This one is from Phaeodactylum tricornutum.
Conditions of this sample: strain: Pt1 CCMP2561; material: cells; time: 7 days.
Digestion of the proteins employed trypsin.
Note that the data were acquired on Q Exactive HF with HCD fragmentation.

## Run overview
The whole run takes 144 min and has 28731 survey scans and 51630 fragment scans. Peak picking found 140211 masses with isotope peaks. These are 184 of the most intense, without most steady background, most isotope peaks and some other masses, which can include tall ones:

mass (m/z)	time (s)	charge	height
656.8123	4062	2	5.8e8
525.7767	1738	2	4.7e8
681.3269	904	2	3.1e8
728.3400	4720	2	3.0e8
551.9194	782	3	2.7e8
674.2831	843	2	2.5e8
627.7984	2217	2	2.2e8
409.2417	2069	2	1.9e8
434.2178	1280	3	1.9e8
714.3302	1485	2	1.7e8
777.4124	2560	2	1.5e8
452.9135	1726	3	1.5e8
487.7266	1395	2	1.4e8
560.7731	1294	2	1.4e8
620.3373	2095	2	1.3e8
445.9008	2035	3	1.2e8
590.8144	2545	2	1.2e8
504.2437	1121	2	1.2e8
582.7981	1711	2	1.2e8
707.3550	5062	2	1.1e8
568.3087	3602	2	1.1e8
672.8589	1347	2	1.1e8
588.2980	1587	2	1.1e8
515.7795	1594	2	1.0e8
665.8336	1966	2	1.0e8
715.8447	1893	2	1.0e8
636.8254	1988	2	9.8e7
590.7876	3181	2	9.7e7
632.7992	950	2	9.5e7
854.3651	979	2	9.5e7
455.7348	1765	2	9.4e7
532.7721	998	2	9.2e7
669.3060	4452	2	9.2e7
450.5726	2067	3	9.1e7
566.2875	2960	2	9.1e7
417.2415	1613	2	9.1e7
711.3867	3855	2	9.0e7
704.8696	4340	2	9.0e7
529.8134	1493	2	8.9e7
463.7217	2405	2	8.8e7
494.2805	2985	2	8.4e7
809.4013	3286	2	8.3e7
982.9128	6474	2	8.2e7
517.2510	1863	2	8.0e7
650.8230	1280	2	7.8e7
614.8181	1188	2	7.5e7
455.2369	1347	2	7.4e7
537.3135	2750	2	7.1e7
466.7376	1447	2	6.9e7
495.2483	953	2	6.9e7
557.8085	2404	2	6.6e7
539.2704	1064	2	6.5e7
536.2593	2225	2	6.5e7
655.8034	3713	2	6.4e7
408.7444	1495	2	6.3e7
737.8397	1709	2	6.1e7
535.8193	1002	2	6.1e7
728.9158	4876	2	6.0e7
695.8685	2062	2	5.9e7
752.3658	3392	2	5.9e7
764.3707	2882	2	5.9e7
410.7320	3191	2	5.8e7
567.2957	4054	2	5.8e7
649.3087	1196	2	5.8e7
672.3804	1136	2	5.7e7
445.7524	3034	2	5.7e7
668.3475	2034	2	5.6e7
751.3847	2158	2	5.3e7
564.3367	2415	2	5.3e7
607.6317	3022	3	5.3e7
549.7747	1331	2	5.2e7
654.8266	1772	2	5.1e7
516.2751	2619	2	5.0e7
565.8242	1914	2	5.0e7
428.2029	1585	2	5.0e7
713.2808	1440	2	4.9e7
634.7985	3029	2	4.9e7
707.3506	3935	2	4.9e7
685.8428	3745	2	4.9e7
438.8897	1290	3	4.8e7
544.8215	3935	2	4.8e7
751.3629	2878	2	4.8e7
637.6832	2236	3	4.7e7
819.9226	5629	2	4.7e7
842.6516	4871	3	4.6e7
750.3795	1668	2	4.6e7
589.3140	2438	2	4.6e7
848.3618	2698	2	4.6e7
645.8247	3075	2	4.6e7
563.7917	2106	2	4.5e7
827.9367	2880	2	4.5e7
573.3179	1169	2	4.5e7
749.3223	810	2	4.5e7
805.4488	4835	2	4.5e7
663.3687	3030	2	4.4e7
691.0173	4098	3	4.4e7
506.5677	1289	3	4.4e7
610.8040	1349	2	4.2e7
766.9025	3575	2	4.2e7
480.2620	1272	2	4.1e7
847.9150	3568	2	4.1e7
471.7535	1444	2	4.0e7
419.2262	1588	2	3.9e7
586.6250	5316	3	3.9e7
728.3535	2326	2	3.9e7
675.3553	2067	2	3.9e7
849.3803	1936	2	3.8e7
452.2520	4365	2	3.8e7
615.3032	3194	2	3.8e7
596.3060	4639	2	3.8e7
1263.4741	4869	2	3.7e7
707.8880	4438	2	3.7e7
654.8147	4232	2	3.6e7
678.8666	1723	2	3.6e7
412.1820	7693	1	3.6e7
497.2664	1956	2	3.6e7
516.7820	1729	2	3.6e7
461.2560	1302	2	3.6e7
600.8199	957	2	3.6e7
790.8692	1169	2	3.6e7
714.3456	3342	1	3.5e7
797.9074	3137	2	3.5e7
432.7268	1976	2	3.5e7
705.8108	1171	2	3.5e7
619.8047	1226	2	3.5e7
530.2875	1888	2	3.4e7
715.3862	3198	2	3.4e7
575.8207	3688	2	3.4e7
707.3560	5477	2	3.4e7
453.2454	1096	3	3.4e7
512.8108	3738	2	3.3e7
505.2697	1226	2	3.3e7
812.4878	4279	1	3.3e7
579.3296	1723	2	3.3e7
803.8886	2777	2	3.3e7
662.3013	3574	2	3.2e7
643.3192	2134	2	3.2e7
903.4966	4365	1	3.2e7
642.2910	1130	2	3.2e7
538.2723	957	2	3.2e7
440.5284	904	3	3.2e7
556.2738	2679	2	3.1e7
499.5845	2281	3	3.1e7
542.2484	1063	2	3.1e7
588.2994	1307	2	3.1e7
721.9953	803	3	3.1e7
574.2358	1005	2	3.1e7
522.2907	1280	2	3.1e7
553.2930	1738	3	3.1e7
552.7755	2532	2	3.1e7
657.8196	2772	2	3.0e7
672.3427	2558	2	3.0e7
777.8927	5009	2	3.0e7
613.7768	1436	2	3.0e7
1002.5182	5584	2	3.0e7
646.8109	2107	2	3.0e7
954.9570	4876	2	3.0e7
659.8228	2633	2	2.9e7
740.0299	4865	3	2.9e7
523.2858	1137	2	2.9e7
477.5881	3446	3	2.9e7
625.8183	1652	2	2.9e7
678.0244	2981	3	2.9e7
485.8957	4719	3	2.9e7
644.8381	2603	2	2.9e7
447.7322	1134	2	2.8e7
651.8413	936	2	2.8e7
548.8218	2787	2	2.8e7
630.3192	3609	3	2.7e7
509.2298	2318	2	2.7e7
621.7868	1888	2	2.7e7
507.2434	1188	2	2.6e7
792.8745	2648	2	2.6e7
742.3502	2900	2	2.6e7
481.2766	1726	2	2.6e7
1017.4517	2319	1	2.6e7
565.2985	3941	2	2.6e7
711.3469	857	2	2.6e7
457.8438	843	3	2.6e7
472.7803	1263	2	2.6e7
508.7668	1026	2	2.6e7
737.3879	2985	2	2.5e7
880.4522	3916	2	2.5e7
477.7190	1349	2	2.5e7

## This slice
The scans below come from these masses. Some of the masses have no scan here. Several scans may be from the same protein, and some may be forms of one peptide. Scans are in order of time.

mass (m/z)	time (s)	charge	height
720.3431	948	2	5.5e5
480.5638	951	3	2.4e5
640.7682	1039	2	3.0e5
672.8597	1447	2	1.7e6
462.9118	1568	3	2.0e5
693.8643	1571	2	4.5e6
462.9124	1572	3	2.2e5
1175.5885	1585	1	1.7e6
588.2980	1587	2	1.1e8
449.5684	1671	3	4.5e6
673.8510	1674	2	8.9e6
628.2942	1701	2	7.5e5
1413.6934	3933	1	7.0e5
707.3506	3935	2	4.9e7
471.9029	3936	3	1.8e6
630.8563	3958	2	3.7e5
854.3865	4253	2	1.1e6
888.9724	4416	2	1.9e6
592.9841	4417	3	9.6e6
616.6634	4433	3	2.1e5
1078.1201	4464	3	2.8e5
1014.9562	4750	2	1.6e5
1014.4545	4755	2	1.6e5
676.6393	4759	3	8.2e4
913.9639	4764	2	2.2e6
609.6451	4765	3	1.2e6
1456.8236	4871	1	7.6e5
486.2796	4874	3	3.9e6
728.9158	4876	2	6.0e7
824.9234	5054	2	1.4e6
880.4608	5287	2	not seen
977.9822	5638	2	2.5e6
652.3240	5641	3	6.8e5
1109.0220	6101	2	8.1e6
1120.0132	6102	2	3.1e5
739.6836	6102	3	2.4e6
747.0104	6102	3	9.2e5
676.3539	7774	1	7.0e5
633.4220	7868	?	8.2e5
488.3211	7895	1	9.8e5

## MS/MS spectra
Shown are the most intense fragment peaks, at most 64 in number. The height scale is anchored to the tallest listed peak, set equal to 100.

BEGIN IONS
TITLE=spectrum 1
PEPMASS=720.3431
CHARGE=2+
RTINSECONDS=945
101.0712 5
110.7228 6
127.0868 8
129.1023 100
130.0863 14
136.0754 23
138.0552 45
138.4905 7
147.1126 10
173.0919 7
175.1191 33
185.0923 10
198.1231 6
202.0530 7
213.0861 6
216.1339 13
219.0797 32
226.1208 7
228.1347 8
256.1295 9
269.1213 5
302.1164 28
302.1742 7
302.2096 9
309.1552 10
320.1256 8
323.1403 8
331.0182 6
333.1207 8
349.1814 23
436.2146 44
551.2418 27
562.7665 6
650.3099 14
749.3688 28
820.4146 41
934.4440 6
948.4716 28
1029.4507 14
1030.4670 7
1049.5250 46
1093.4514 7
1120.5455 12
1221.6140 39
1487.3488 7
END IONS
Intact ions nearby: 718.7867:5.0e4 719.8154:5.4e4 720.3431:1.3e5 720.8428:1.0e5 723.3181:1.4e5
Fragment assignments:
mz,ion
175.1191,y1 +R
349.1814,y3 +SS
436.2146,y4 +S
551.2418,y5 +D
650.3099,y6 +V
749.3688,y7 +V
820.4146,y8 +A
948.4716,y9 +Q
1049.5250,y10 +T
1120.5455,y11 +A
1221.6140,y12 +T
219.0797,b2 +AM[Oxidation]
320.1256,b3 +T
256.1295,b3-CH4SO
302.1164,b3-H2O
173.0919,internal TA
101.0712,Q immonium
Potential peptides:
* AM[Oxidation]TATQAVVDSSSR	0.99
Protein: Glyceraldehyde-3-phosphate dehydrogenase (GapC1, Q9M7R4)

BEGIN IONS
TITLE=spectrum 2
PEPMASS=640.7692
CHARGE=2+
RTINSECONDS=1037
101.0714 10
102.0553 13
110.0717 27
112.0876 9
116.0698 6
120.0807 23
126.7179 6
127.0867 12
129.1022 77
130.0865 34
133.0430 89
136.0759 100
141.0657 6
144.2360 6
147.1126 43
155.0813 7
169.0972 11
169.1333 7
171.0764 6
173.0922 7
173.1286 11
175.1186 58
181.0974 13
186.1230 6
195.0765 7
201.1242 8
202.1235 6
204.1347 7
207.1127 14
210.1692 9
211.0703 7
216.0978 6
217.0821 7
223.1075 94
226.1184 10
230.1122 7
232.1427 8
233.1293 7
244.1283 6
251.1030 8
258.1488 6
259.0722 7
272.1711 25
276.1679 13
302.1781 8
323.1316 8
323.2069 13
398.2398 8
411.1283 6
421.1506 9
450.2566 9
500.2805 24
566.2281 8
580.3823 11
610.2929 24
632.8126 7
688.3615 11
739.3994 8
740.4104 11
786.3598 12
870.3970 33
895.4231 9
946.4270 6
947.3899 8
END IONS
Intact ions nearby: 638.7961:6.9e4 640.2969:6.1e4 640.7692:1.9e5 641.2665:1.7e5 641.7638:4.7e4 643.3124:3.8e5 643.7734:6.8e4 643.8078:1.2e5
Fragment assignments:
mz,ion
147.1126,y1 +K
450.2566,y4 +TTT
610.2929,y5 +C[Carbamidomethyl]
870.3970,y7 +PY
251.1030,b2 +SY
411.1283,b3 +C[Carbamidomethyl]
129.1022,y1-H2O
130.0865,y1-NH3
223.1075,a2
421.1506,internal YC[Carbamidomethyl]P
133.0430,C(cam) immonium
136.0759,Y immonium
Potential peptides:
* SYC[Carbamidomethyl]PYC[Carbamidomethyl]TTTK	0.98
Protein: Glutaredoxin (GLRX1, B7GDY5)

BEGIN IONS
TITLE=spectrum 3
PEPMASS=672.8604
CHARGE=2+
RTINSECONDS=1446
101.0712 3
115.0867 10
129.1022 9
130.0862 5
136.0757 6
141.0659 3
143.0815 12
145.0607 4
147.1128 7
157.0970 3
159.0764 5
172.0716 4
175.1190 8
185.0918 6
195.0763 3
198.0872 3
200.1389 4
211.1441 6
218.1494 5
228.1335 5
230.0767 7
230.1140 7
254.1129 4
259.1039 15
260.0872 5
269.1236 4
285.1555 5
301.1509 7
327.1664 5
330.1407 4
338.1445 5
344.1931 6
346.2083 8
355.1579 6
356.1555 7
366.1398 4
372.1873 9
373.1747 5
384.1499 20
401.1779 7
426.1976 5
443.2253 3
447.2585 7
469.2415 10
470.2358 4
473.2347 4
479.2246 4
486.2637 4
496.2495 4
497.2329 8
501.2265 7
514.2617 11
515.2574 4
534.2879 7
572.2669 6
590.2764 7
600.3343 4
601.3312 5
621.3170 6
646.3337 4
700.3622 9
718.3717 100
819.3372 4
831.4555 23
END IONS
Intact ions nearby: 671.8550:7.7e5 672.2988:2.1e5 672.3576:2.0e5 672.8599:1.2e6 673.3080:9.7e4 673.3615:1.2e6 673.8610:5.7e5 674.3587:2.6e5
Fragment assignments:
mz,ion
147.1128,y1 +K
218.1494,y2 +A
346.2083,y4 +GA
447.2585,y5 +T
534.2879,y6 +S
621.3170,y7 +S
718.3717,y8 +P
831.4555,y9 +I
143.0815,b2 +AA
230.1140,b3 +S
401.1779,b5 +GN
514.2617,b6 +I
129.1022,y1-H2O
130.0862,y1-NH3
200.1389,y2-H2O
700.3622,y8-H2O
269.1236,b4-H2O
384.1499,b5-NH3
496.2495,b6-H2O
497.2329,b6-NH3
115.0867,a2
486.2637,a6
141.0659,internal AS-H2O
145.0607,internal SG
157.0970,internal PS-CO
159.0764,internal AS
172.0716,internal GN
185.0918,internal PS
211.1441,internal IP
228.1335,internal NI
259.1039,internal SGN
285.1555,internal GNI
301.1509,internal TGAA
330.1407,internal ASGN
372.1873,internal SGNI
373.1747,internal PSST
501.2265,internal PSSTGA
Potential peptides:
* AASGNIIPSSTGAAK	0.99
Protein: Glyceraldehyde-3-phosphate dehydrogenase (GapC1, Q9M7R4)

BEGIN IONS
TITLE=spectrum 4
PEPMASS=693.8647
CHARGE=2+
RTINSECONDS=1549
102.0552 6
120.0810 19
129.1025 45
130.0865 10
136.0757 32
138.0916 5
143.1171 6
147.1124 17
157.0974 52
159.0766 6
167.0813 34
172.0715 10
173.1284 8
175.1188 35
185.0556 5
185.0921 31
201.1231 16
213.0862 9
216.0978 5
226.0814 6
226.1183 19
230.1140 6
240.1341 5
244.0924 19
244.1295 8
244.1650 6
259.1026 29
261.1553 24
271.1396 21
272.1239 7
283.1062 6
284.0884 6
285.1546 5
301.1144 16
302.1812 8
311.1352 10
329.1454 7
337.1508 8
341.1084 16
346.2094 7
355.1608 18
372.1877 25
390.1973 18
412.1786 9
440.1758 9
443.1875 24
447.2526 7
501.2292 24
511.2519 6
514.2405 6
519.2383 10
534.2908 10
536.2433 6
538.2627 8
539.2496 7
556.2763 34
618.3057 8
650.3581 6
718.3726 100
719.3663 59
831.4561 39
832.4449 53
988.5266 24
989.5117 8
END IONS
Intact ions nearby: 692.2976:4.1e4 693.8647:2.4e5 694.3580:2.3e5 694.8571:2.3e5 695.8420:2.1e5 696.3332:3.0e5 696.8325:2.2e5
Against scan 3, the neutral mass is about 42.01 Da heavier. Recurring here: scan 3's y1, y4, y5, y6, y8 and y9. Shifted by that mass: that scan's b2 to 185.0921, b3 to 272.1239, b5 to 443.1875, b6 to 556.2763.
Fragment assignments:
mz,ion
147.1124,y1 +K
346.2094,y4 +GAA
447.2526,y5 +T
534.2908,y6 +S
718.3726,y8 +PS
831.4561,y9 +I
185.0921,b2 +[Acetyl]-AA
272.1239,b3 +S
329.1454,b4 +G
443.1875,b5 +N
556.2763,b6 +I
129.1025,y1-H2O
130.0865,y1-NH3
201.1231,y2-NH3
167.0813,b2-H2O
311.1352,b4-H2O
538.2627,b6-H2O
539.2496,b6-NH3
157.0974,a2
244.1295,a3
216.0978,internal ASG
230.1140,internal TGA
259.1026,internal SGN
285.1546,internal GNI
372.1877,internal SGNI
501.2292,internal PSSTGA
Potential peptides:
* [Acetyl]-AASGNIIPSSTGAAK	0.85
* something unlisted	0.15
Protein: Glyceraldehyde-3-phosphate dehydrogenase (GapC1, Q9M7R4)

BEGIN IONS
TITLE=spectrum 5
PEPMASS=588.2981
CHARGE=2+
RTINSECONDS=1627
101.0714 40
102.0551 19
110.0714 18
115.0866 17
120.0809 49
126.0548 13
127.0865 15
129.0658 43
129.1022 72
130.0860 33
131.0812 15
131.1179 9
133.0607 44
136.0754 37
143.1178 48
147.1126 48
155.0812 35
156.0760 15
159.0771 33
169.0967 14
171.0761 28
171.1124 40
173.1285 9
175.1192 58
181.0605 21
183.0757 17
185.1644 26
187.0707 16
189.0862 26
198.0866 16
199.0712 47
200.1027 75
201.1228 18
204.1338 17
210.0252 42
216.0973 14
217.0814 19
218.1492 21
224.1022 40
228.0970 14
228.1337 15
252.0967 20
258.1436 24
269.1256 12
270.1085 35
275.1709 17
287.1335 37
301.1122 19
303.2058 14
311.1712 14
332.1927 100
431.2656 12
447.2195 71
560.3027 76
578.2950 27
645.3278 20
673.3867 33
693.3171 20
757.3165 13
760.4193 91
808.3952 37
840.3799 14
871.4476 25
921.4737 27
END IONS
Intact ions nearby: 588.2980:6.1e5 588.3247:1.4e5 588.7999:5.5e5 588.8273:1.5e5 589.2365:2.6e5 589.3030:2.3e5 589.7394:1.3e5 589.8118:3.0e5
Fragment assignments:
mz,ion
147.1126,y1 +K
218.1492,y2 +A
275.1709,y3 +G
332.1927,y4 +G
447.2195,y5 +D
560.3027,y6 +I
673.3867,y7 +I
760.4193,y8 +S
217.0814,b2 +ES
129.1022,y1-H2O
130.0860,y1-NH3
201.1228,y2-NH3
258.1436,y3-NH3
871.4476,y9-NH3
199.0712,b2-H2O
270.1085,b3-H2O
102.0551,a1
189.0862,a2
269.1256,internal SAQ-H2O
287.1335,internal SAQ
301.1122,internal DGGA
101.0714,Q immonium
Potential peptides:
* ESAQSIIDGGAK	0.99
Protein: Glyceraldehyde-3-phosphate dehydrogenase (GapC1, Q9M7R4)

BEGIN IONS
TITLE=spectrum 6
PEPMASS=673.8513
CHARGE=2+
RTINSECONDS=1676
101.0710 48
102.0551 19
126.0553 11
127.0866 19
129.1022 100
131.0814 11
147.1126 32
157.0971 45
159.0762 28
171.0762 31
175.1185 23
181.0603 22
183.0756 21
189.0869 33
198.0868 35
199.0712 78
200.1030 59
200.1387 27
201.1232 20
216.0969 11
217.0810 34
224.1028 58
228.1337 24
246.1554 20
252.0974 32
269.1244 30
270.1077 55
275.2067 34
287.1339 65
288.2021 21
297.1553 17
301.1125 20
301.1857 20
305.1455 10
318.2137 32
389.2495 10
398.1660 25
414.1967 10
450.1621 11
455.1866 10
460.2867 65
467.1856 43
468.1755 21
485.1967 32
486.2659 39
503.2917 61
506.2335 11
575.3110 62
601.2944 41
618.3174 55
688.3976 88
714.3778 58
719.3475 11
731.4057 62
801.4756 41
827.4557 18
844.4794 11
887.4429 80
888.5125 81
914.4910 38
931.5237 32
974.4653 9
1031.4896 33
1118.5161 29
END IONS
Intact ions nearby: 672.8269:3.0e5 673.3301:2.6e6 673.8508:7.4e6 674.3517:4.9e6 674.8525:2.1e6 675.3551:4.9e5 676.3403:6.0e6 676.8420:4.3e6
Relative to scan 5, this peptide measures about 171.11 Da heavier. Recurring here: that scan's b2 and y1. Shifted by that mass: that scan's y2 to 389.2495 (y3 here), y4 to 503.2917 (y5 here), y5 to 618.3174 (y6 here), y6 to 731.4057 (y7 here), y7 to 844.4794 (y8 here).
Fragment assignments:
mz,ion
147.1126,y1 +K
318.2137,y2 +K[Carbamyl]
389.2495,y3 +A
503.2917,y5 +GG
618.3174,y6 +D
731.4057,y7 +I
844.4794,y8 +I
931.5237,y9 +S
217.0810,b2 +ES
129.1022,y1-H2O
301.1857,y2-NH3
486.2659,y5-NH3
601.2944,y6-NH3
714.3778,y7-NH3
827.4557,y8-NH3
914.4910,y9-NH3
199.0712,b2-H2O
270.1077,b3-H2O
398.1660,b4-H2O
485.1967,b5-H2O
102.0551,a1
189.0869,a2
269.1244,internal SAQ-H2O
287.1339,internal SAQ
301.1125,internal DGGA
101.0710,Q immonium
Potential peptides:
* ESAQSIIDGGAK[Carbamyl]K	0.90
Protein: Glyceraldehyde-3-phosphate dehydrogenase (GapC1, Q9M7R4)

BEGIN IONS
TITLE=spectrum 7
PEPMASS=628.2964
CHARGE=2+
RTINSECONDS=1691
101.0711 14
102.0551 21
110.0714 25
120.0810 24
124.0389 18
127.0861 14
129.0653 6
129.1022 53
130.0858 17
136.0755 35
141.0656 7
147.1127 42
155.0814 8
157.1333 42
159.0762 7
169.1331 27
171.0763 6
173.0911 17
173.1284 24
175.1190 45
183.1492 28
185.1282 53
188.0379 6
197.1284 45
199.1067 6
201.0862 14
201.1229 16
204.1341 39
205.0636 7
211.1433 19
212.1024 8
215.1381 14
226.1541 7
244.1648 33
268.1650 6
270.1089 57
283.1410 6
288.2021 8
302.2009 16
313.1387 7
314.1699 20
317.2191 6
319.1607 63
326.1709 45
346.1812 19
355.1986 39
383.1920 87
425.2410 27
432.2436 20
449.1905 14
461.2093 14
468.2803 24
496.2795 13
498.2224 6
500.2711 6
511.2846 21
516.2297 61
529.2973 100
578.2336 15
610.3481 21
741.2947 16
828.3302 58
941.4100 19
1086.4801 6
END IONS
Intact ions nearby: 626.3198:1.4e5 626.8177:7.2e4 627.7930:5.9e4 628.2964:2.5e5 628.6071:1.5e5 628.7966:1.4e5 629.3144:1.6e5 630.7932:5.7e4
Fragment assignments:
mz,ion
175.1190,y1 +R
449.1905,y3 +C[Carbamidomethyl]N
578.2336,y4 +E
741.2947,y5 +Y
828.3302,y6 +S
941.4100,y7 +L
185.1282,b2 +LA
314.1699,b3 +E
496.2795,b5-H2O
157.1333,a2
102.0551,E immonium
136.0755,Y immonium
Potential peptides:
* LAELSYEC[Carbamidomethyl]NR with an M+1 precursor	0.99
Protein: HSF-type DNA-binding domain-containing protein (PHATR_33622, B5Y5T6)

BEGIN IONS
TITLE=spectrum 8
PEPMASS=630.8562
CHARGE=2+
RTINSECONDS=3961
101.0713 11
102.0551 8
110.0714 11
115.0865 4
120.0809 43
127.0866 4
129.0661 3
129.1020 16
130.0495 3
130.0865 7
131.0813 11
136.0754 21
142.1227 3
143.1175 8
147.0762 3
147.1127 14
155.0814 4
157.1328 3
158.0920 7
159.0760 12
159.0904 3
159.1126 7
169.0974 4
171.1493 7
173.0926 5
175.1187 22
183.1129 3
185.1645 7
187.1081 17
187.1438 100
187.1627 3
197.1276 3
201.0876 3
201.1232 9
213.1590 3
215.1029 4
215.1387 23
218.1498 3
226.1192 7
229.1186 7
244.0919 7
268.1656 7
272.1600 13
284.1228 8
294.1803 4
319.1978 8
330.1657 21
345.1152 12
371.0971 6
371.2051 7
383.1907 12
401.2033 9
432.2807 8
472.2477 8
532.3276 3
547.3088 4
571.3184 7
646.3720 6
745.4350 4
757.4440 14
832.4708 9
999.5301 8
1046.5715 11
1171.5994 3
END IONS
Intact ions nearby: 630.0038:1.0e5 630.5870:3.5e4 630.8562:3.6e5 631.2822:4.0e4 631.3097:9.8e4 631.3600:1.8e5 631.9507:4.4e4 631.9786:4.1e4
Fragment assignments:
mz,ion
147.1127,y1 +K
218.1498,y2 +A
319.1978,y3 +T
432.2807,y4 +L
547.3088,y5 +D
646.3720,y6 +V
832.4708,y8 +SV
1046.5715,y10 +DV
215.1387,b2 +TI
330.1657,b3 +D
129.1020,y1-H2O
130.0865,y1-NH3
201.1232,y2-NH3
197.1276,b2-H2O
187.1438,a2
401.2033,internal DVSV
Potential peptides:
* TIDVSVVDLTAK	0.99
Protein: Glyceraldehyde-3-phosphate dehydrogenase (GapC1, Q9M7R4)

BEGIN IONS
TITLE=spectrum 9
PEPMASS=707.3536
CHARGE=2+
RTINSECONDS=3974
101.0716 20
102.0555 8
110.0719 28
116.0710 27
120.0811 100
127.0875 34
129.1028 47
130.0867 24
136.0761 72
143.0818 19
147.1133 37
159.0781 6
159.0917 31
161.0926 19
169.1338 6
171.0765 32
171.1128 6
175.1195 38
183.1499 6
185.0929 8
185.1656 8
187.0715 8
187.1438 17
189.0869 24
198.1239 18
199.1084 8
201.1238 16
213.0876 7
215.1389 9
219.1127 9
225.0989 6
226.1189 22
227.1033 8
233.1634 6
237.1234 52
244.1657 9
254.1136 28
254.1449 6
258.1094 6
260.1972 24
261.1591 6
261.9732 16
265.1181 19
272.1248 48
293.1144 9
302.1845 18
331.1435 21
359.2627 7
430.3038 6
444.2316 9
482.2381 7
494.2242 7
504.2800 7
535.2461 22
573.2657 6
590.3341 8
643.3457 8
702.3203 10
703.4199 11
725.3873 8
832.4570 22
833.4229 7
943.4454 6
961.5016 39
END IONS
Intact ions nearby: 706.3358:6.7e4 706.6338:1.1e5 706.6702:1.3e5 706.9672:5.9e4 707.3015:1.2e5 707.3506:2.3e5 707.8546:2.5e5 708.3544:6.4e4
Fragment assignments:
mz,ion
147.1133,y1 +K
260.1972,y2 +I
359.2627,y3 +V
430.3038,y4 +A
590.3341,y5 +C[Carbamidomethyl]
703.4199,y6 +I
832.4570,y7 +E
961.5016,y8 +E
189.0869,b2 +ST
129.1028,y1-H2O
130.0867,y1-NH3
171.0765,b2-H2O
272.1248,b3-H2O
161.0926,a2
331.1435,internal C[Carbamidomethyl]AV
444.2316,internal IC[Carbamidomethyl]AV
102.0555,E immonium
136.0761,Y immonium
Potential peptides:
* STTYEEIC[Carbamidomethyl]AVIK	0.99
Protein: Glyceraldehyde-3-phosphate dehydrogenase (GapC1, Q9M7R4)

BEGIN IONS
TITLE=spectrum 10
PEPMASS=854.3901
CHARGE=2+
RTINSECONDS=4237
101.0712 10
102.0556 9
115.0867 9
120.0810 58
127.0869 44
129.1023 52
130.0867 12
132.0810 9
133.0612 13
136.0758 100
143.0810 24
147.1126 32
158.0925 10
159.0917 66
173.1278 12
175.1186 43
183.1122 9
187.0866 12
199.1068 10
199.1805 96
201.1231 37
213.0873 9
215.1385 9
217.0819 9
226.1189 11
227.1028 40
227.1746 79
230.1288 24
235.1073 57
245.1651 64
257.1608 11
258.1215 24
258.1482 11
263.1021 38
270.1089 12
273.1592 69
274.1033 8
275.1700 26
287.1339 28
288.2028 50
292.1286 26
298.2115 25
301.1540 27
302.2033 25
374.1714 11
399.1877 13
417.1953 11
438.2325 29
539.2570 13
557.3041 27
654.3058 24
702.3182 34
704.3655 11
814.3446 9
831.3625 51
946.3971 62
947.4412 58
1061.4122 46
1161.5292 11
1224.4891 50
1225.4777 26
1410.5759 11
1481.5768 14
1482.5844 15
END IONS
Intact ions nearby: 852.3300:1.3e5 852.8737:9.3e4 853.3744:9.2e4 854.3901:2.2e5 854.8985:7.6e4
Fragment assignments:
mz,ion
175.1186,y1 +R
539.2570,y5
702.3182,y6 +Y
831.3625,y7 +E
946.3971,y8 +N[Deamidated]
1061.4122,y9 +D
1224.4891,y10 +Y
227.1746,b2 +LI
298.2115,b3 +A
158.0925,y1-NH3
199.1805,a2
102.0556,E immonium
136.0758,Y immonium
159.0917,W immonium
Potential peptides:
* LIAWYDN[Deamidated]EYGYSGR	0.99
Protein: Glyceraldehyde-3-phosphate dehydrogenase (GapC1, Q9M7R4)

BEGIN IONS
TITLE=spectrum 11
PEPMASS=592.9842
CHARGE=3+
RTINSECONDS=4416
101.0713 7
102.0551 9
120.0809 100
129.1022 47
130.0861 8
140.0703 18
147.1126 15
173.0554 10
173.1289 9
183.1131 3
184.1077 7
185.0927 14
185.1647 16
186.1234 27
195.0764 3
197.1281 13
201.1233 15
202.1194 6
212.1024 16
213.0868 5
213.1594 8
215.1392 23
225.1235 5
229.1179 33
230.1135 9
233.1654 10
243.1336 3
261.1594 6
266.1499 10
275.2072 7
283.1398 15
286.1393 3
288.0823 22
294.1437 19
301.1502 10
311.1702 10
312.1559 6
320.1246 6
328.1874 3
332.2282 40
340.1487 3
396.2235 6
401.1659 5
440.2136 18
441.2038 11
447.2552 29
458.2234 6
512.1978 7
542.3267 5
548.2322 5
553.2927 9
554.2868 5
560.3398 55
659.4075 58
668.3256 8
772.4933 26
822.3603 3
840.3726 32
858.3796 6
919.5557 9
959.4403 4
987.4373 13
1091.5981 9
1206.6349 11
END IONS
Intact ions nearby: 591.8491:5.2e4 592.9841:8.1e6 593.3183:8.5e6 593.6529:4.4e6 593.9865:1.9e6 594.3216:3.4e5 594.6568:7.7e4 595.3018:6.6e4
Fragment assignments:
mz,ion
147.1126,y1 +K
275.2072,y2 +K
332.2282,y3 +G
447.2552,y4 +D
560.3398,y5 +L
659.4075,y6 +V
772.4933,y7 +L
919.5557,y8 +F
1091.5981,y10 +GD
1206.6349,y11 +D
230.1135,b2 +QT
458.2234,b4 +VE
858.3796,b8
129.1022,y1-H2O
130.0861,y1-NH3
542.3267,y5-H2O
212.1024,b2-H2O
213.0868,b2-NH3
311.1702,b3-H2O
312.1559,b3-NH3
440.2136,b4-H2O
553.2927,b5-H2O
668.3256,b6-H2O
840.3726,b8-H2O
987.4373,b9-H2O
101.0713,a1
202.1194,a2
173.0554,internal DG
173.1289,internal TV-CO
183.1131,internal TV-H2O
185.1647,internal LV-CO
186.1234,internal GK
201.1233,internal TV
213.1594,internal LV
215.1392,internal EI-CO
225.1235,internal EI-H2O
229.1179,internal VE
233.1654,internal FL-CO
243.1336,internal EI
261.1594,internal FL
286.1393,internal IDG
288.0823,internal DGD
301.1502,internal DGK
320.1246,internal GDF
328.1874,internal VLD
401.1659,internal IDGD
102.0551,E immonium
120.0809,F immonium
Potential peptides:
* QTVEIDGDFLVLDGKK	0.99
Protein: Glyceraldehyde-3-phosphate dehydrogenase (GapC1, Q9M7R4)

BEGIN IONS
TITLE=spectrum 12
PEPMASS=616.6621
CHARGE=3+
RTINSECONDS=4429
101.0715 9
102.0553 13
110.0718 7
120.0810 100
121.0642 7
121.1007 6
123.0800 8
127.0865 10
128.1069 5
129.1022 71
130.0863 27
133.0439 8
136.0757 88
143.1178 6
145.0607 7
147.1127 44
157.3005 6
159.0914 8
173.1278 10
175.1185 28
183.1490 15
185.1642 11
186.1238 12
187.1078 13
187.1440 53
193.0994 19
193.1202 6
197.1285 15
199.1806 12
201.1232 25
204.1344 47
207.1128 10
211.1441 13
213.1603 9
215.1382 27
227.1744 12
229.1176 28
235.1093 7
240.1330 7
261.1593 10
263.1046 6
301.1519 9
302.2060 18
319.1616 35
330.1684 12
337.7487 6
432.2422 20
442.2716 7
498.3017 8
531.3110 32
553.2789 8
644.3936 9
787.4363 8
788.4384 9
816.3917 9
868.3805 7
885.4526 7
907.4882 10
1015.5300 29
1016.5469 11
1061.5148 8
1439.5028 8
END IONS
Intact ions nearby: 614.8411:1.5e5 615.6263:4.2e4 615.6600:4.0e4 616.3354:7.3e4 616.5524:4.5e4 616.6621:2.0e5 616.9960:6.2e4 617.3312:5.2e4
Fragment assignments:
mz,ion
147.1127,y1 +K
204.1344,y2 +G
319.1616,y3 +D
432.2422,y4 +L
531.3110,y5 +V
644.3936,y6 +L
885.4526,b8
129.1022,y1-H2O
130.0863,y1-NH3
186.1238,y2-H2O
187.1078,y2-NH3
301.1519,y3-H2O
1061.5148,y10-NH3
816.3917,y15-NH3²⁺
101.0715,Q immonium
102.0553,E immonium
120.0810,F immonium
Potential peptides:
* AKQTVEIDGDFLVLDGK	0.90
Protein: Glyceraldehyde-3-phosphate dehydrogenase (GapC1, Q9M7R4)

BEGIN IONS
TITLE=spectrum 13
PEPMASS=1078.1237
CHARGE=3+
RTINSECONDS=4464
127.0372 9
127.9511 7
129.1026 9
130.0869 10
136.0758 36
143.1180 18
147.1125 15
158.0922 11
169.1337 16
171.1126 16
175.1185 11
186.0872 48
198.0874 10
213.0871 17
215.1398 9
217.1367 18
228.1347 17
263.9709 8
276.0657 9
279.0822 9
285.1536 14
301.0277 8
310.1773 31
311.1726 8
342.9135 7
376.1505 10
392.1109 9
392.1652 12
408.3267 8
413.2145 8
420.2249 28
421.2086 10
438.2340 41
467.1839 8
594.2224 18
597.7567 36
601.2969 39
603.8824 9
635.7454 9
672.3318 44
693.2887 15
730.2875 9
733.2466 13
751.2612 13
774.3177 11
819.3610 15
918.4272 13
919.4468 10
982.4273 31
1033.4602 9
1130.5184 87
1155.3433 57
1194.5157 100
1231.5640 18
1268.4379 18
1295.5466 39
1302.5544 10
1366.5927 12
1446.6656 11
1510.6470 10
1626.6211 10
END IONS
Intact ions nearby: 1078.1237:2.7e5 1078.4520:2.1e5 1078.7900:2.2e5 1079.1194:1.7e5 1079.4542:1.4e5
Fragment assignments:
mz,ion
147.1125,y1 +K
310.1773,y2 +Y
438.2340,y3 +Q
601.2969,y4 +Y
672.3318,y5 +A
819.3610,y6 +M[Oxidation]
982.4273,y7 +Y
1194.5157,y9 +PD
597.7567,y9²⁺
1295.5466,y10 +T
1366.5927,y11 +A
1510.6470,y13 +GS
392.1652,b3 +IMM[Oxidation]
751.2612,b6 +EDD
1155.3433,b9 +EC[Carbamidomethyl]D
1268.4379,b10 +L
129.1026,y1-H2O
130.0869,y1-NH3
420.2249,y3-H2O
421.2086,y3-NH3
918.4272,y7-CH4SO
1033.4602,y8-CH4SO
1231.5640,y10-CH4SO
733.2466,b6-H2O
217.1367,a2
143.1180,internal GI-CO
158.0922,internal NA-CO
171.1126,internal GI
186.0872,internal NA
213.0871,internal PD
228.1347,internal IN
276.0657,internal C[Carbamidomethyl]D
279.0822,internal MM[Oxidation]
285.1536,internal GIN
376.1505,internal PDY
392.1109,internal M[Oxidation]ED
594.2224,internal PDYM[Oxidation]A
136.0758,Y immonium
Potential peptides:
* IMM[Oxidation]EDDEC[Carbamidomethyl]DLVGINAGSATPDYM[Oxidation]AYQYK	0.65
* IM[Oxidation]MEDDEC[Carbamidomethyl]DLVGINAGSATPDYM[Oxidation]AYQYK	0.35
Localization is not certain.
Protein: Glyceraldehyde-3-phosphate dehydrogenase (GapC1, Q9M7R4)

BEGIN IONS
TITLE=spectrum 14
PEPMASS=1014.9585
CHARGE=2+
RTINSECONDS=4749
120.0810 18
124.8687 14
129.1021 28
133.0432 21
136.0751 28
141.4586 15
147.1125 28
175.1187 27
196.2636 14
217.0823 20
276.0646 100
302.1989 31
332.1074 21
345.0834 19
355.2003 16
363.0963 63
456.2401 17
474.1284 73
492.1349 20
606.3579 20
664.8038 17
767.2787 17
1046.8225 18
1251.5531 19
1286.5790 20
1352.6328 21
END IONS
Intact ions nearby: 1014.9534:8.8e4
Fragment assignments:
mz,ion
147.1125,y1 +K
606.3579,y5
1352.6328,y12
276.0646,b2 +C[Carbamidomethyl]D
363.0963,b3 +S
492.1349,b4 +E
129.1021,y1-H2O
345.0834,b3-H2O
474.1284,b4-H2O
133.0432,a1
217.0823,internal SE
332.1074,internal DSE
120.0810,F immonium
Potential peptides:
* C[Carbamidomethyl]DSEIATWSEAGDNFVVK with an M+1 precursor	0.90
Protein: HSF-type DNA-binding domain-containing protein (PHATR_33622, B5Y5T6)

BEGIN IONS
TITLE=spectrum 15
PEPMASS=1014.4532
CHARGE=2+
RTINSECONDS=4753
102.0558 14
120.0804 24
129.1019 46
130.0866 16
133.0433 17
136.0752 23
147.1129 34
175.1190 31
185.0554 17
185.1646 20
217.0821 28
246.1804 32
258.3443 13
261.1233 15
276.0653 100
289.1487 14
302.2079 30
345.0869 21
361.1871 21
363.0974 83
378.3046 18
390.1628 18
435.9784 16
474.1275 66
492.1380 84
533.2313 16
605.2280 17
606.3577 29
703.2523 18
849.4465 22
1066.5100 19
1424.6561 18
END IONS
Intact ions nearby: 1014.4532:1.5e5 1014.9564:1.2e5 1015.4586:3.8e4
Fragment assignments:
mz,ion
147.1129,y1 +K
246.1804,y2 +V
606.3577,y5 +NFV
849.4465,y8 +AGD
276.0653,b2 +C[Carbamidomethyl]D
363.0974,b3 +S
492.1380,b4 +E
605.2280,b5 +I
129.1019,y1-H2O
130.0866,y1-NH3
345.0869,b3-H2O
474.1275,b4-H2O
133.0433,a1
217.0821,internal SE
361.1871,internal NFV
102.0558,E immonium
120.0804,F immonium
Potential peptides:
* C[Carbamidomethyl]DSEIATWSEAGDNFVVK	0.90
Protein: HSF-type DNA-binding domain-containing protein (PHATR_33622, B5Y5T6)

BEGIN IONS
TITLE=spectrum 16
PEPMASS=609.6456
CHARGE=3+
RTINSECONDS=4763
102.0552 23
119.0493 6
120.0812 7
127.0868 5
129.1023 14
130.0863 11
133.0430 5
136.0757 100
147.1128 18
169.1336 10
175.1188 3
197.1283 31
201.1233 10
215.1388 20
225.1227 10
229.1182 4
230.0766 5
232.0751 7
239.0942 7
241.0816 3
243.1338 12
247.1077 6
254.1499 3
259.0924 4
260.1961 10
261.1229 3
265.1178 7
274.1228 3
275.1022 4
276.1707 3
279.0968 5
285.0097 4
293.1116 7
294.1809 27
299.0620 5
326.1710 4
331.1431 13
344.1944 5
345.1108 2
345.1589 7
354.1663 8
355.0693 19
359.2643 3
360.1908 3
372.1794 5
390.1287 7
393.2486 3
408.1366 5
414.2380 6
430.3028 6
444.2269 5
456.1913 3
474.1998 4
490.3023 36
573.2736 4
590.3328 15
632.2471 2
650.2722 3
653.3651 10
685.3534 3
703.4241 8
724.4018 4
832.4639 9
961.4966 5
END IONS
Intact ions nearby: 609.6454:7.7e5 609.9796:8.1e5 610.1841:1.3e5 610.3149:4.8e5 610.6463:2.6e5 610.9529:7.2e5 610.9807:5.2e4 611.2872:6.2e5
Compared with scan 9, this peptide measures about 413.22 Da heavier. Recurring here: scan 9's y1, y2, y3, y4, y5, y6, y7 and y8.
Fragment assignments:
mz,ion
147.1128,y1 +K
260.1961,y2 +I
359.2643,y3 +V
430.3028,y4 +A
590.3328,y5 +C[Carbamidomethyl]
703.4241,y6 +I
832.4639,y7 +E
961.4966,y8 +E
243.1338,b2 +LE
414.2380,b3 +K[Carbamyl]
129.1023,y1-H2O
130.0863,y1-NH3
225.1227,b2-H2O
685.3534,b6-H2O
215.1388,a2
331.1431,internal C[Carbamidomethyl]AV
345.1589,internal IC[Carbamidomethyl]A
354.1663,internal EEI-H2O
360.1908,internal K[Carbamyl]ST
372.1794,internal EEI
444.2269,internal IC[Carbamidomethyl]AV
474.1998,internal EIC[Carbamidomethyl]A
102.0552,E immonium
133.0430,C(cam) immonium
136.0757,Y immonium
Potential peptides:
* LEK[Carbamyl]STTYEEIC[Carbamidomethyl]AVIK	0.90
Protein: Glyceraldehyde-3-phosphate dehydrogenase (GapC1, Q9M7R4)

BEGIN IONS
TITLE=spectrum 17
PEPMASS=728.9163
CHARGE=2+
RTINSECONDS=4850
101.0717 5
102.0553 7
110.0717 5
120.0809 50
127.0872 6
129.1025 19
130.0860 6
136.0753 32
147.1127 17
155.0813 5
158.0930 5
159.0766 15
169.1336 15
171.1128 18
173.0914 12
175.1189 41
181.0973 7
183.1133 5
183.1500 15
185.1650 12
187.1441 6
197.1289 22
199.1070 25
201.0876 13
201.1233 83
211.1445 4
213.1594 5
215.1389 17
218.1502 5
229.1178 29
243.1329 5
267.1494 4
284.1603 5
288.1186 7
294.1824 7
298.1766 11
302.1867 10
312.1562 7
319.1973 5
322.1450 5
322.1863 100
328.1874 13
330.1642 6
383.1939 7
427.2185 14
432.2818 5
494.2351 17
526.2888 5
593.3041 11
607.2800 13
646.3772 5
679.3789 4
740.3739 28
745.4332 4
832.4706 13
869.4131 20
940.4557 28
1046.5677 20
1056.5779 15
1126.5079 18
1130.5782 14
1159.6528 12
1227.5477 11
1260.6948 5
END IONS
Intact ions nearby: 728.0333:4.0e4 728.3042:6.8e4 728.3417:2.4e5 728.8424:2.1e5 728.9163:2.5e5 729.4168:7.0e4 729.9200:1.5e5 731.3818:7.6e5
Against scan 8, this peptide measures about 196.12 Da heavier. The peaks in common include scan 8's y1, y2, y3, y4, y6, y8 and y10. Moved by the same mass: scan 8's b3 to 526.2888 (b5 here).
Fragment assignments:
mz,ion
147.1127,y1 +K
218.1502,y2 +A
319.1973,y3 +T
432.2818,y4 +L
646.3772,y6 +VD
745.4332,y7 +V
832.4706,y8 +S
1046.5677,y10 +DV
1159.6528,y11 +I
1260.6948,y12 +T
679.3789,y13²⁺ +P
197.1289,b2 +VP
298.1766,b3 +T
526.2888,b5 +ID
129.1025,y1-H2O
130.0860,y1-NH3
201.1233,y2-NH3
169.1336,a2
328.1874,internal IDV
427.2185,internal PTID
Potential peptides:
* VPTIDVSVVDLTAK	0.99
Protein: Glyceraldehyde-3-phosphate dehydrogenase (GapC1, Q9M7R4)
Probable second peptide in the scan: DLTGEAEFVGDFR (2+, m/z 728.34): y1 175.1189, b2 229.1178, y2 322.1863, b3 330.1642, y4 494.2351, y5 593.3041, y6 740.3739, y7 869.4131, y8 940.4557, y10 1126.5079

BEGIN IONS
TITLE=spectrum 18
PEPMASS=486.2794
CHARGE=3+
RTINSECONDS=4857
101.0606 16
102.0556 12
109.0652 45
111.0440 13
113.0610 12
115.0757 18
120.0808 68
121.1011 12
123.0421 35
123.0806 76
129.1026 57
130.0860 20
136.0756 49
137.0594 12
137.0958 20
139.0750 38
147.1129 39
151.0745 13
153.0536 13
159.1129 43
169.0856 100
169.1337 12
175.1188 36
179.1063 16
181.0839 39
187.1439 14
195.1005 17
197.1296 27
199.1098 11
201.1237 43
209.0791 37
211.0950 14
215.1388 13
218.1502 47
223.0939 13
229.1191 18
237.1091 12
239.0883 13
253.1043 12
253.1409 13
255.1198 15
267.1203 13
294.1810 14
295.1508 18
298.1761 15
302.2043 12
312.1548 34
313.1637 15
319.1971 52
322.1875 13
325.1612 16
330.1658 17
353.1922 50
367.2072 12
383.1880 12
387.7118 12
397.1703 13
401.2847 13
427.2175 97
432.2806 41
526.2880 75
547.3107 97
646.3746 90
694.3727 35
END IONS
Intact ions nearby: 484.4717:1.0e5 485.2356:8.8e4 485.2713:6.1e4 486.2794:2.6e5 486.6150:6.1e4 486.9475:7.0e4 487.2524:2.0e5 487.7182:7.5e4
Same neutral mass as scan 17, at another charge and at about the same time. Shared peaks include that scan's b2, b3, b5, y1, y2, y3, y4 and y6.
Fragment assignments:
mz,ion
147.1129,y1 +K
218.1502,y2 +A
319.1971,y3 +T
432.2806,y4 +L
547.3107,y5 +D
646.3746,y6 +V
197.1296,b2 +VP
298.1761,b3 +T
526.2880,b5 +ID
129.1026,y1-H2O
130.0860,y1-NH3
201.1237,y2-NH3
694.3727,b7-H2O
169.1337,a2
312.1548,internal TID-H2O
330.1658,internal TID
427.2175,internal PTID
Potential peptides:
* VPTIDVSVVDLTAK	0.99
Protein: Glyceraldehyde-3-phosphate dehydrogenase (GapC1, Q9M7R4)

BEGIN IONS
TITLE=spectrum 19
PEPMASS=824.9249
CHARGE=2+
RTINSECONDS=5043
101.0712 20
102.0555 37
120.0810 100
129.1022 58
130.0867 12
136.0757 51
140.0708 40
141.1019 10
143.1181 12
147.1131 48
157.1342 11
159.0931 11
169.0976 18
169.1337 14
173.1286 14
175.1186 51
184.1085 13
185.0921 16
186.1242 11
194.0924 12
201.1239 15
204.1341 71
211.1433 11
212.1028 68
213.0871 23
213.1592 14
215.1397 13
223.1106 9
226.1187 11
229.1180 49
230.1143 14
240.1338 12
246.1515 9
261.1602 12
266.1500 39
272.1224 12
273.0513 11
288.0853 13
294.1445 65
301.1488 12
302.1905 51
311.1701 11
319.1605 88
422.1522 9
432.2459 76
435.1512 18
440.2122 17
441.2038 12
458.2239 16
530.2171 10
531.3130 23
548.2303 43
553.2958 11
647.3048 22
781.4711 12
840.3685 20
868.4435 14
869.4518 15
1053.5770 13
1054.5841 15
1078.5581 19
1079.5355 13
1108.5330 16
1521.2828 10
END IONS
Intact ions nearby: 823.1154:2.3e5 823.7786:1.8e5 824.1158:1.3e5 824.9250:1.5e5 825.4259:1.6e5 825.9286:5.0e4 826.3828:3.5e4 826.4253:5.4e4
Compared with scan 11, the neutral mass is about 128.10 Da lighter. Shared peaks include that scan's b2, b4 and y1. Moved by the same mass: that scan's y3 to 204.1341 (y2 here), y4 to 319.1605 (y3 here), y5 to 432.2459 (y4 here), y6 to 531.3130 (y5 here).
Fragment assignments:
mz,ion
147.1131,y1 +K
204.1341,y2 +G
319.1605,y3 +D
432.2459,y4 +L
531.3130,y5 +V
230.1143,b2 +QT
458.2239,b4 +VE
129.1022,y1-H2O
130.0867,y1-NH3
186.1242,y2-H2O
301.1488,y3-H2O
212.1028,b2-H2O
213.0871,b2-NH3
311.1701,b3-H2O
440.2122,b4-H2O
441.2038,b4-NH3
553.2958,b5-H2O
840.3685,b8-H2O
101.0712,a1
173.1286,internal TV-CO
201.1239,internal TV
213.1592,internal LV
229.1180,internal VE
261.1602,internal FL
288.0853,internal DGD
435.1512,internal DGDF
102.0555,E immonium
120.0810,F immonium
Potential peptides:
* QTVEIDGDFLVLDGK	0.99
Protein: Glyceraldehyde-3-phosphate dehydrogenase (GapC1, Q9M7R4)

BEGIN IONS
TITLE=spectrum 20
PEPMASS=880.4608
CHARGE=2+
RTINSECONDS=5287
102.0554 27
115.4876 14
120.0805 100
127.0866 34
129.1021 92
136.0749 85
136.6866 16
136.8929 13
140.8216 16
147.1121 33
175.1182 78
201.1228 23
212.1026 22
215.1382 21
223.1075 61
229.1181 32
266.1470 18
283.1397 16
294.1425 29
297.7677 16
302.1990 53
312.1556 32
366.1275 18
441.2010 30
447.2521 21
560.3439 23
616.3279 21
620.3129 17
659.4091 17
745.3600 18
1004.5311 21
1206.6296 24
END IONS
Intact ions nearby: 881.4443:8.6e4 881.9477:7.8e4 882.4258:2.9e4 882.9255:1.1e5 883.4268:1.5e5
Against scan 11, the neutral mass is about 17.02 Da lighter. The peaks in common include scan 11's y1, y4, y5, y6 and y11. Moved by the same mass: that scan's b4 to 441.2010.
Fragment assignments:
mz,ion
147.1121,y1 +K
447.2521,y4 +DGK
560.3439,y5 +L
659.4091,y6 +V
1206.6296,y11
312.1556,b3 +[Gln->pyro-Glu]-QTV
441.2010,b4 +E
129.1021,y1-H2O
294.1425,b3-H2O
102.0554,E immonium
120.0805,F immonium
Potential peptides:
* [Gln->pyro-Glu]-QTVEIDGDFLVLDGKK	0.90
Protein: Glyceraldehyde-3-phosphate dehydrogenase (GapC1, Q9M7R4)

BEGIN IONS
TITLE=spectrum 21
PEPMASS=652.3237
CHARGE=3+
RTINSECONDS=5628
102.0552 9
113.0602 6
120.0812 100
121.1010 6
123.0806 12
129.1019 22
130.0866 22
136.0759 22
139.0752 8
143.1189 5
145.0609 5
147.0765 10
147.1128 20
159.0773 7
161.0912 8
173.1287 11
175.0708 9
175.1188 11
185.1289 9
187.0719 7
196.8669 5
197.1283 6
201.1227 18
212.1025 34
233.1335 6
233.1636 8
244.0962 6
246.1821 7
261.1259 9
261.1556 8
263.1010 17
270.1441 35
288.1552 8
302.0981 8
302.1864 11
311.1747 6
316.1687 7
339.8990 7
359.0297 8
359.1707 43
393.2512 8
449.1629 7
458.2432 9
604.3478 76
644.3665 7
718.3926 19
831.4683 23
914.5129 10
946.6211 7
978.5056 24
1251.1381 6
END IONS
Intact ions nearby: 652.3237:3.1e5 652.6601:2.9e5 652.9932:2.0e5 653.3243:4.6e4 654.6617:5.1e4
Fragment assignments:
mz,ion
147.1128,y1 +K
246.1821,y2 +V
393.2512,y3 +F
197.1283,y3²⁺
604.3478,y5 +PN
718.3926,y6 +N
831.4683,y7 +L
978.5056,y8 +M[Oxidation]
175.0708,b2 +SS
288.1552,b3 +I
129.1019,y1-H2O
130.0866,y1-NH3
914.5129,y8-CH4SO
270.1441,b3-H2O
147.0765,a2
159.0773,internal DA-CO
173.1287,internal SI-CO
187.0719,internal DA
201.1227,internal SI
212.1025,internal NP
233.1335,internal IM[Oxidation]-CO
261.1259,internal IM[Oxidation]
263.1010,internal FD
302.0981,internal DAD
359.1707,internal PNF
449.1629,internal FDAD
458.2432,internal PNFV
120.0812,F immonium
Potential peptides:
* SSIFDADAGIM[Oxidation]LNPNFVK	0.99
Protein: Glyceraldehyde-3-phosphate dehydrogenase (GapC1, Q9M7R4)

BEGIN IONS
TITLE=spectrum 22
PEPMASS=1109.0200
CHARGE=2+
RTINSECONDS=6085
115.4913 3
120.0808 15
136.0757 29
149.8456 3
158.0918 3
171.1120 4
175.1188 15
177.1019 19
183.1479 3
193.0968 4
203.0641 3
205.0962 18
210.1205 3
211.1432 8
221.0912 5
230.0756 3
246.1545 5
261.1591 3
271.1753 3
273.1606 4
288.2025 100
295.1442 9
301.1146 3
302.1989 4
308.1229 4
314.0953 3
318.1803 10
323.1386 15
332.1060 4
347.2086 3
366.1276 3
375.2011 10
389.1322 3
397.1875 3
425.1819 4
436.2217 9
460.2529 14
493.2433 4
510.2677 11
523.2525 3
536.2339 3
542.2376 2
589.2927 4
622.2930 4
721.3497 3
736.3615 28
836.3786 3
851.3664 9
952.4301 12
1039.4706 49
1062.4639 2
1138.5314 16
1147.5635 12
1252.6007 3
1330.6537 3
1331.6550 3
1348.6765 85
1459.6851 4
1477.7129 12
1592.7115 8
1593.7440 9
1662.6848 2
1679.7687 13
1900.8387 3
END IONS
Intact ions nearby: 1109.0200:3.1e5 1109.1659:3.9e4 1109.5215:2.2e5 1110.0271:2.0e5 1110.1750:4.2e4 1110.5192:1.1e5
Fragment assignments:
mz,ion
175.1188,y1 +R
288.2025,y2 +L
460.2529,y4 +GD
589.2927,y5 +E
736.3615,y6 +F
952.4301,y8 +TD
1039.4706,y9 +S
1138.5314,y10 +V
1348.6765,y12 +PL
1477.7129,y13 +E
1679.7687,y15 +SD
205.0962,b2 +GF
318.1803,b3 +L
375.2011,b4 +G
158.0918,y1-NH3
271.1753,y2-NH3
1330.6537,y12-H2O
1331.6550,y12-NH3
177.1019,a2
347.2086,a4
171.1120,internal LG
183.1479,internal PL-CO
193.0968,internal GY-CO
203.0641,internal SD
211.1432,internal PL
221.0912,internal GY
261.1591,internal FL
308.1229,internal GYS
314.0953,internal SDE-H2O
332.1060,internal SDE
366.1276,internal YSD
120.0808,F immonium
136.0757,Y immonium
Potential peptides:
* GFLGYSDEPLVSTDFEGDLR	0.99
Protein: Glyceraldehyde-3-phosphate dehydrogenase (GapC1, Q9M7R4)

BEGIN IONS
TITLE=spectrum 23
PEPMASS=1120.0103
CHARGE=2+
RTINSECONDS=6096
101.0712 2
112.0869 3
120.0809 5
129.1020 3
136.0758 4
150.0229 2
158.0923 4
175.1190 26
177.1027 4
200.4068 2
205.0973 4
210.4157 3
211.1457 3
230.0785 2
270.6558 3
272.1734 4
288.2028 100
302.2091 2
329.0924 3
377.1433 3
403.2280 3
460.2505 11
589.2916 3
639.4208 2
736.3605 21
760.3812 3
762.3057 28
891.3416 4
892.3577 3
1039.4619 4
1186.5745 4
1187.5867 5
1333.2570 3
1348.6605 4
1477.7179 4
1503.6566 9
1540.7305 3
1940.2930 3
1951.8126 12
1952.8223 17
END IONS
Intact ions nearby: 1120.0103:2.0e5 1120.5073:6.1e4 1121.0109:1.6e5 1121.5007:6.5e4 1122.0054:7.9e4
Compared with scan 22, the neutral mass is about 21.98 Da heavier. The peaks in common include scan 22's y1, y2, y4, y5, y6, y9, y12 and y13.
Fragment assignments:
mz,ion
175.1190,y1 +R
288.2028,y2 +L
403.2280,y3 +D
460.2505,y4 +G
589.2916,y5 +E
736.3605,y6 +F
1039.4619,y9 +STD
1348.6605,y12 +PLV
1477.7179,y13 +E
205.0973,b2 +GF
762.3057,b7
891.3416,b8 +E
1503.6566,b14
1951.8126,b18
158.0923,y1-NH3
177.1027,a2
211.1457,internal PL
112.0869,R-NH3 immonium
120.0809,F immonium
136.0758,Y immonium
1952.8223,b18+i
Potential peptides:
* GFLGYSDEPLVSTDFEGDLR and a sodium ion in place of a proton (+21.982 Da), position not fixed by the fragments	0.90
Protein: Glyceraldehyde-3-phosphate dehydrogenase (GapC1, Q9M7R4)

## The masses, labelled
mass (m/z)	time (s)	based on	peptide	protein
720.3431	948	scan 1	AM[Oxidation]TATQAVVDSSSR	GapC1
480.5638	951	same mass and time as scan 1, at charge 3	AM[Oxidation]TATQAVVDSSSR	GapC1
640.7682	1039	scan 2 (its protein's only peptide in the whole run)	SYC[Carbamidomethyl]PYC[Carbamidomethyl]TTTK	GLRX1 (rests on one peptide)
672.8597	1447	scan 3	AASGNIIPSSTGAAK	GapC1
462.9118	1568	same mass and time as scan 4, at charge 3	[Acetyl]-AASGNIIPSSTGAAK	GapC1
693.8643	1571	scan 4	[Acetyl]-AASGNIIPSSTGAAK	GapC1
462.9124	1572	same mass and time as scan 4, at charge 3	[Acetyl]-AASGNIIPSSTGAAK	GapC1
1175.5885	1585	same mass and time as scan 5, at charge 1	ESAQSIIDGGAK	GapC1
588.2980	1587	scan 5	ESAQSIIDGGAK	GapC1
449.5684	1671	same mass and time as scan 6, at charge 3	ESAQSIIDGGAK[Carbamyl]K	GapC1
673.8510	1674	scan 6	ESAQSIIDGGAK[Carbamyl]K	GapC1
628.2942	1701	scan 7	LAELSYEC[Carbamidomethyl]NR with an M+1 precursor	HSF-type DNA-binding domain-containing protein (B5Y5T6)
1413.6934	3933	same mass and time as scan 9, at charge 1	STTYEEIC[Carbamidomethyl]AVIK	GapC1
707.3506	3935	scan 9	STTYEEIC[Carbamidomethyl]AVIK	GapC1
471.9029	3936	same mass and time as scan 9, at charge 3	STTYEEIC[Carbamidomethyl]AVIK	GapC1
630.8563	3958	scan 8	TIDVSVVDLTAK	GapC1
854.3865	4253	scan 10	LIAWYDN[Deamidated]EYGYSGR	GapC1
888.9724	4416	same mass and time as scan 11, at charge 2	QTVEIDGDFLVLDGKK	GapC1
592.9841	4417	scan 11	QTVEIDGDFLVLDGKK	GapC1
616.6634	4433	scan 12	AKQTVEIDGDFLVLDGK	GapC1
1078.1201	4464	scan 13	IMM[Oxidation]EDDEC[Carbamidomethyl]DLVGINAGSATPDYM[Oxidation]AYQYK (site uncertain)	GapC1
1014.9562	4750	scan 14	C[Carbamidomethyl]DSEIATWSEAGDNFVVK with an M+1 precursor	HSF-type DNA-binding domain-containing protein (B5Y5T6)
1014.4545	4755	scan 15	C[Carbamidomethyl]DSEIATWSEAGDNFVVK	HSF-type DNA-binding domain-containing protein (B5Y5T6)
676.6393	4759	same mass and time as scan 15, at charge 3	C[Carbamidomethyl]DSEIATWSEAGDNFVVK	HSF-type DNA-binding domain-containing protein (B5Y5T6)
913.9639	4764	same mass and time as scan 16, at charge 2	LEK[Carbamyl]STTYEEIC[Carbamidomethyl]AVIK	GapC1
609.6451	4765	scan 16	LEK[Carbamyl]STTYEEIC[Carbamidomethyl]AVIK	GapC1
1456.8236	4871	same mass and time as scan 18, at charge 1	VPTIDVSVVDLTAK	GapC1
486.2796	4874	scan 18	VPTIDVSVVDLTAK	GapC1
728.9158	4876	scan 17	VPTIDVSVVDLTAK	GapC1
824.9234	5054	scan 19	QTVEIDGDFLVLDGK	GapC1
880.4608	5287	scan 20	[Gln->pyro-Glu]-QTVEIDGDFLVLDGKK	GapC1
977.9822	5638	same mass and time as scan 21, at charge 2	SSIFDADAGIM[Oxidation]LNPNFVK	GapC1
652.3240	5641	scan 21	SSIFDADAGIM[Oxidation]LNPNFVK	GapC1
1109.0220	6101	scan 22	GFLGYSDEPLVSTDFEGDLR	GapC1
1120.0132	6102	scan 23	GFLGYSDEPLVSTDFEGDLR with a sodium ion in place of a proton (+21.982 Da); the site is not settled	GapC1
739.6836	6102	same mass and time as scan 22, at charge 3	GFLGYSDEPLVSTDFEGDLR	GapC1
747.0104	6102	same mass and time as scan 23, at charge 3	GFLGYSDEPLVSTDFEGDLR with a sodium ion in place of a proton (+21.982 Da); the site is not settled	GapC1
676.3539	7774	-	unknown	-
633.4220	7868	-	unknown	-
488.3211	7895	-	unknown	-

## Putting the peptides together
- Scans 1, 3, 4, 5, 6, 8, 9, 10, 11, 12, 13, 16, 17, 18, 19, 20, 21, 22 and 23: 15 peptides of Glyceraldehyde-3-phosphate dehydrogenase (GapC1, Q9M7R4). These scans cover residues 59-86, 94-111, 144-156, 219-232, 240-254, 274-302 and 311-362 of its 379 residues.
- Scans 7, 14 and 15: 2 peptides of HSF-type DNA-binding domain-containing protein (PHATR_33622, B5Y5T6). These scans cover residues 100-117 and 226-235 of its 295 residues.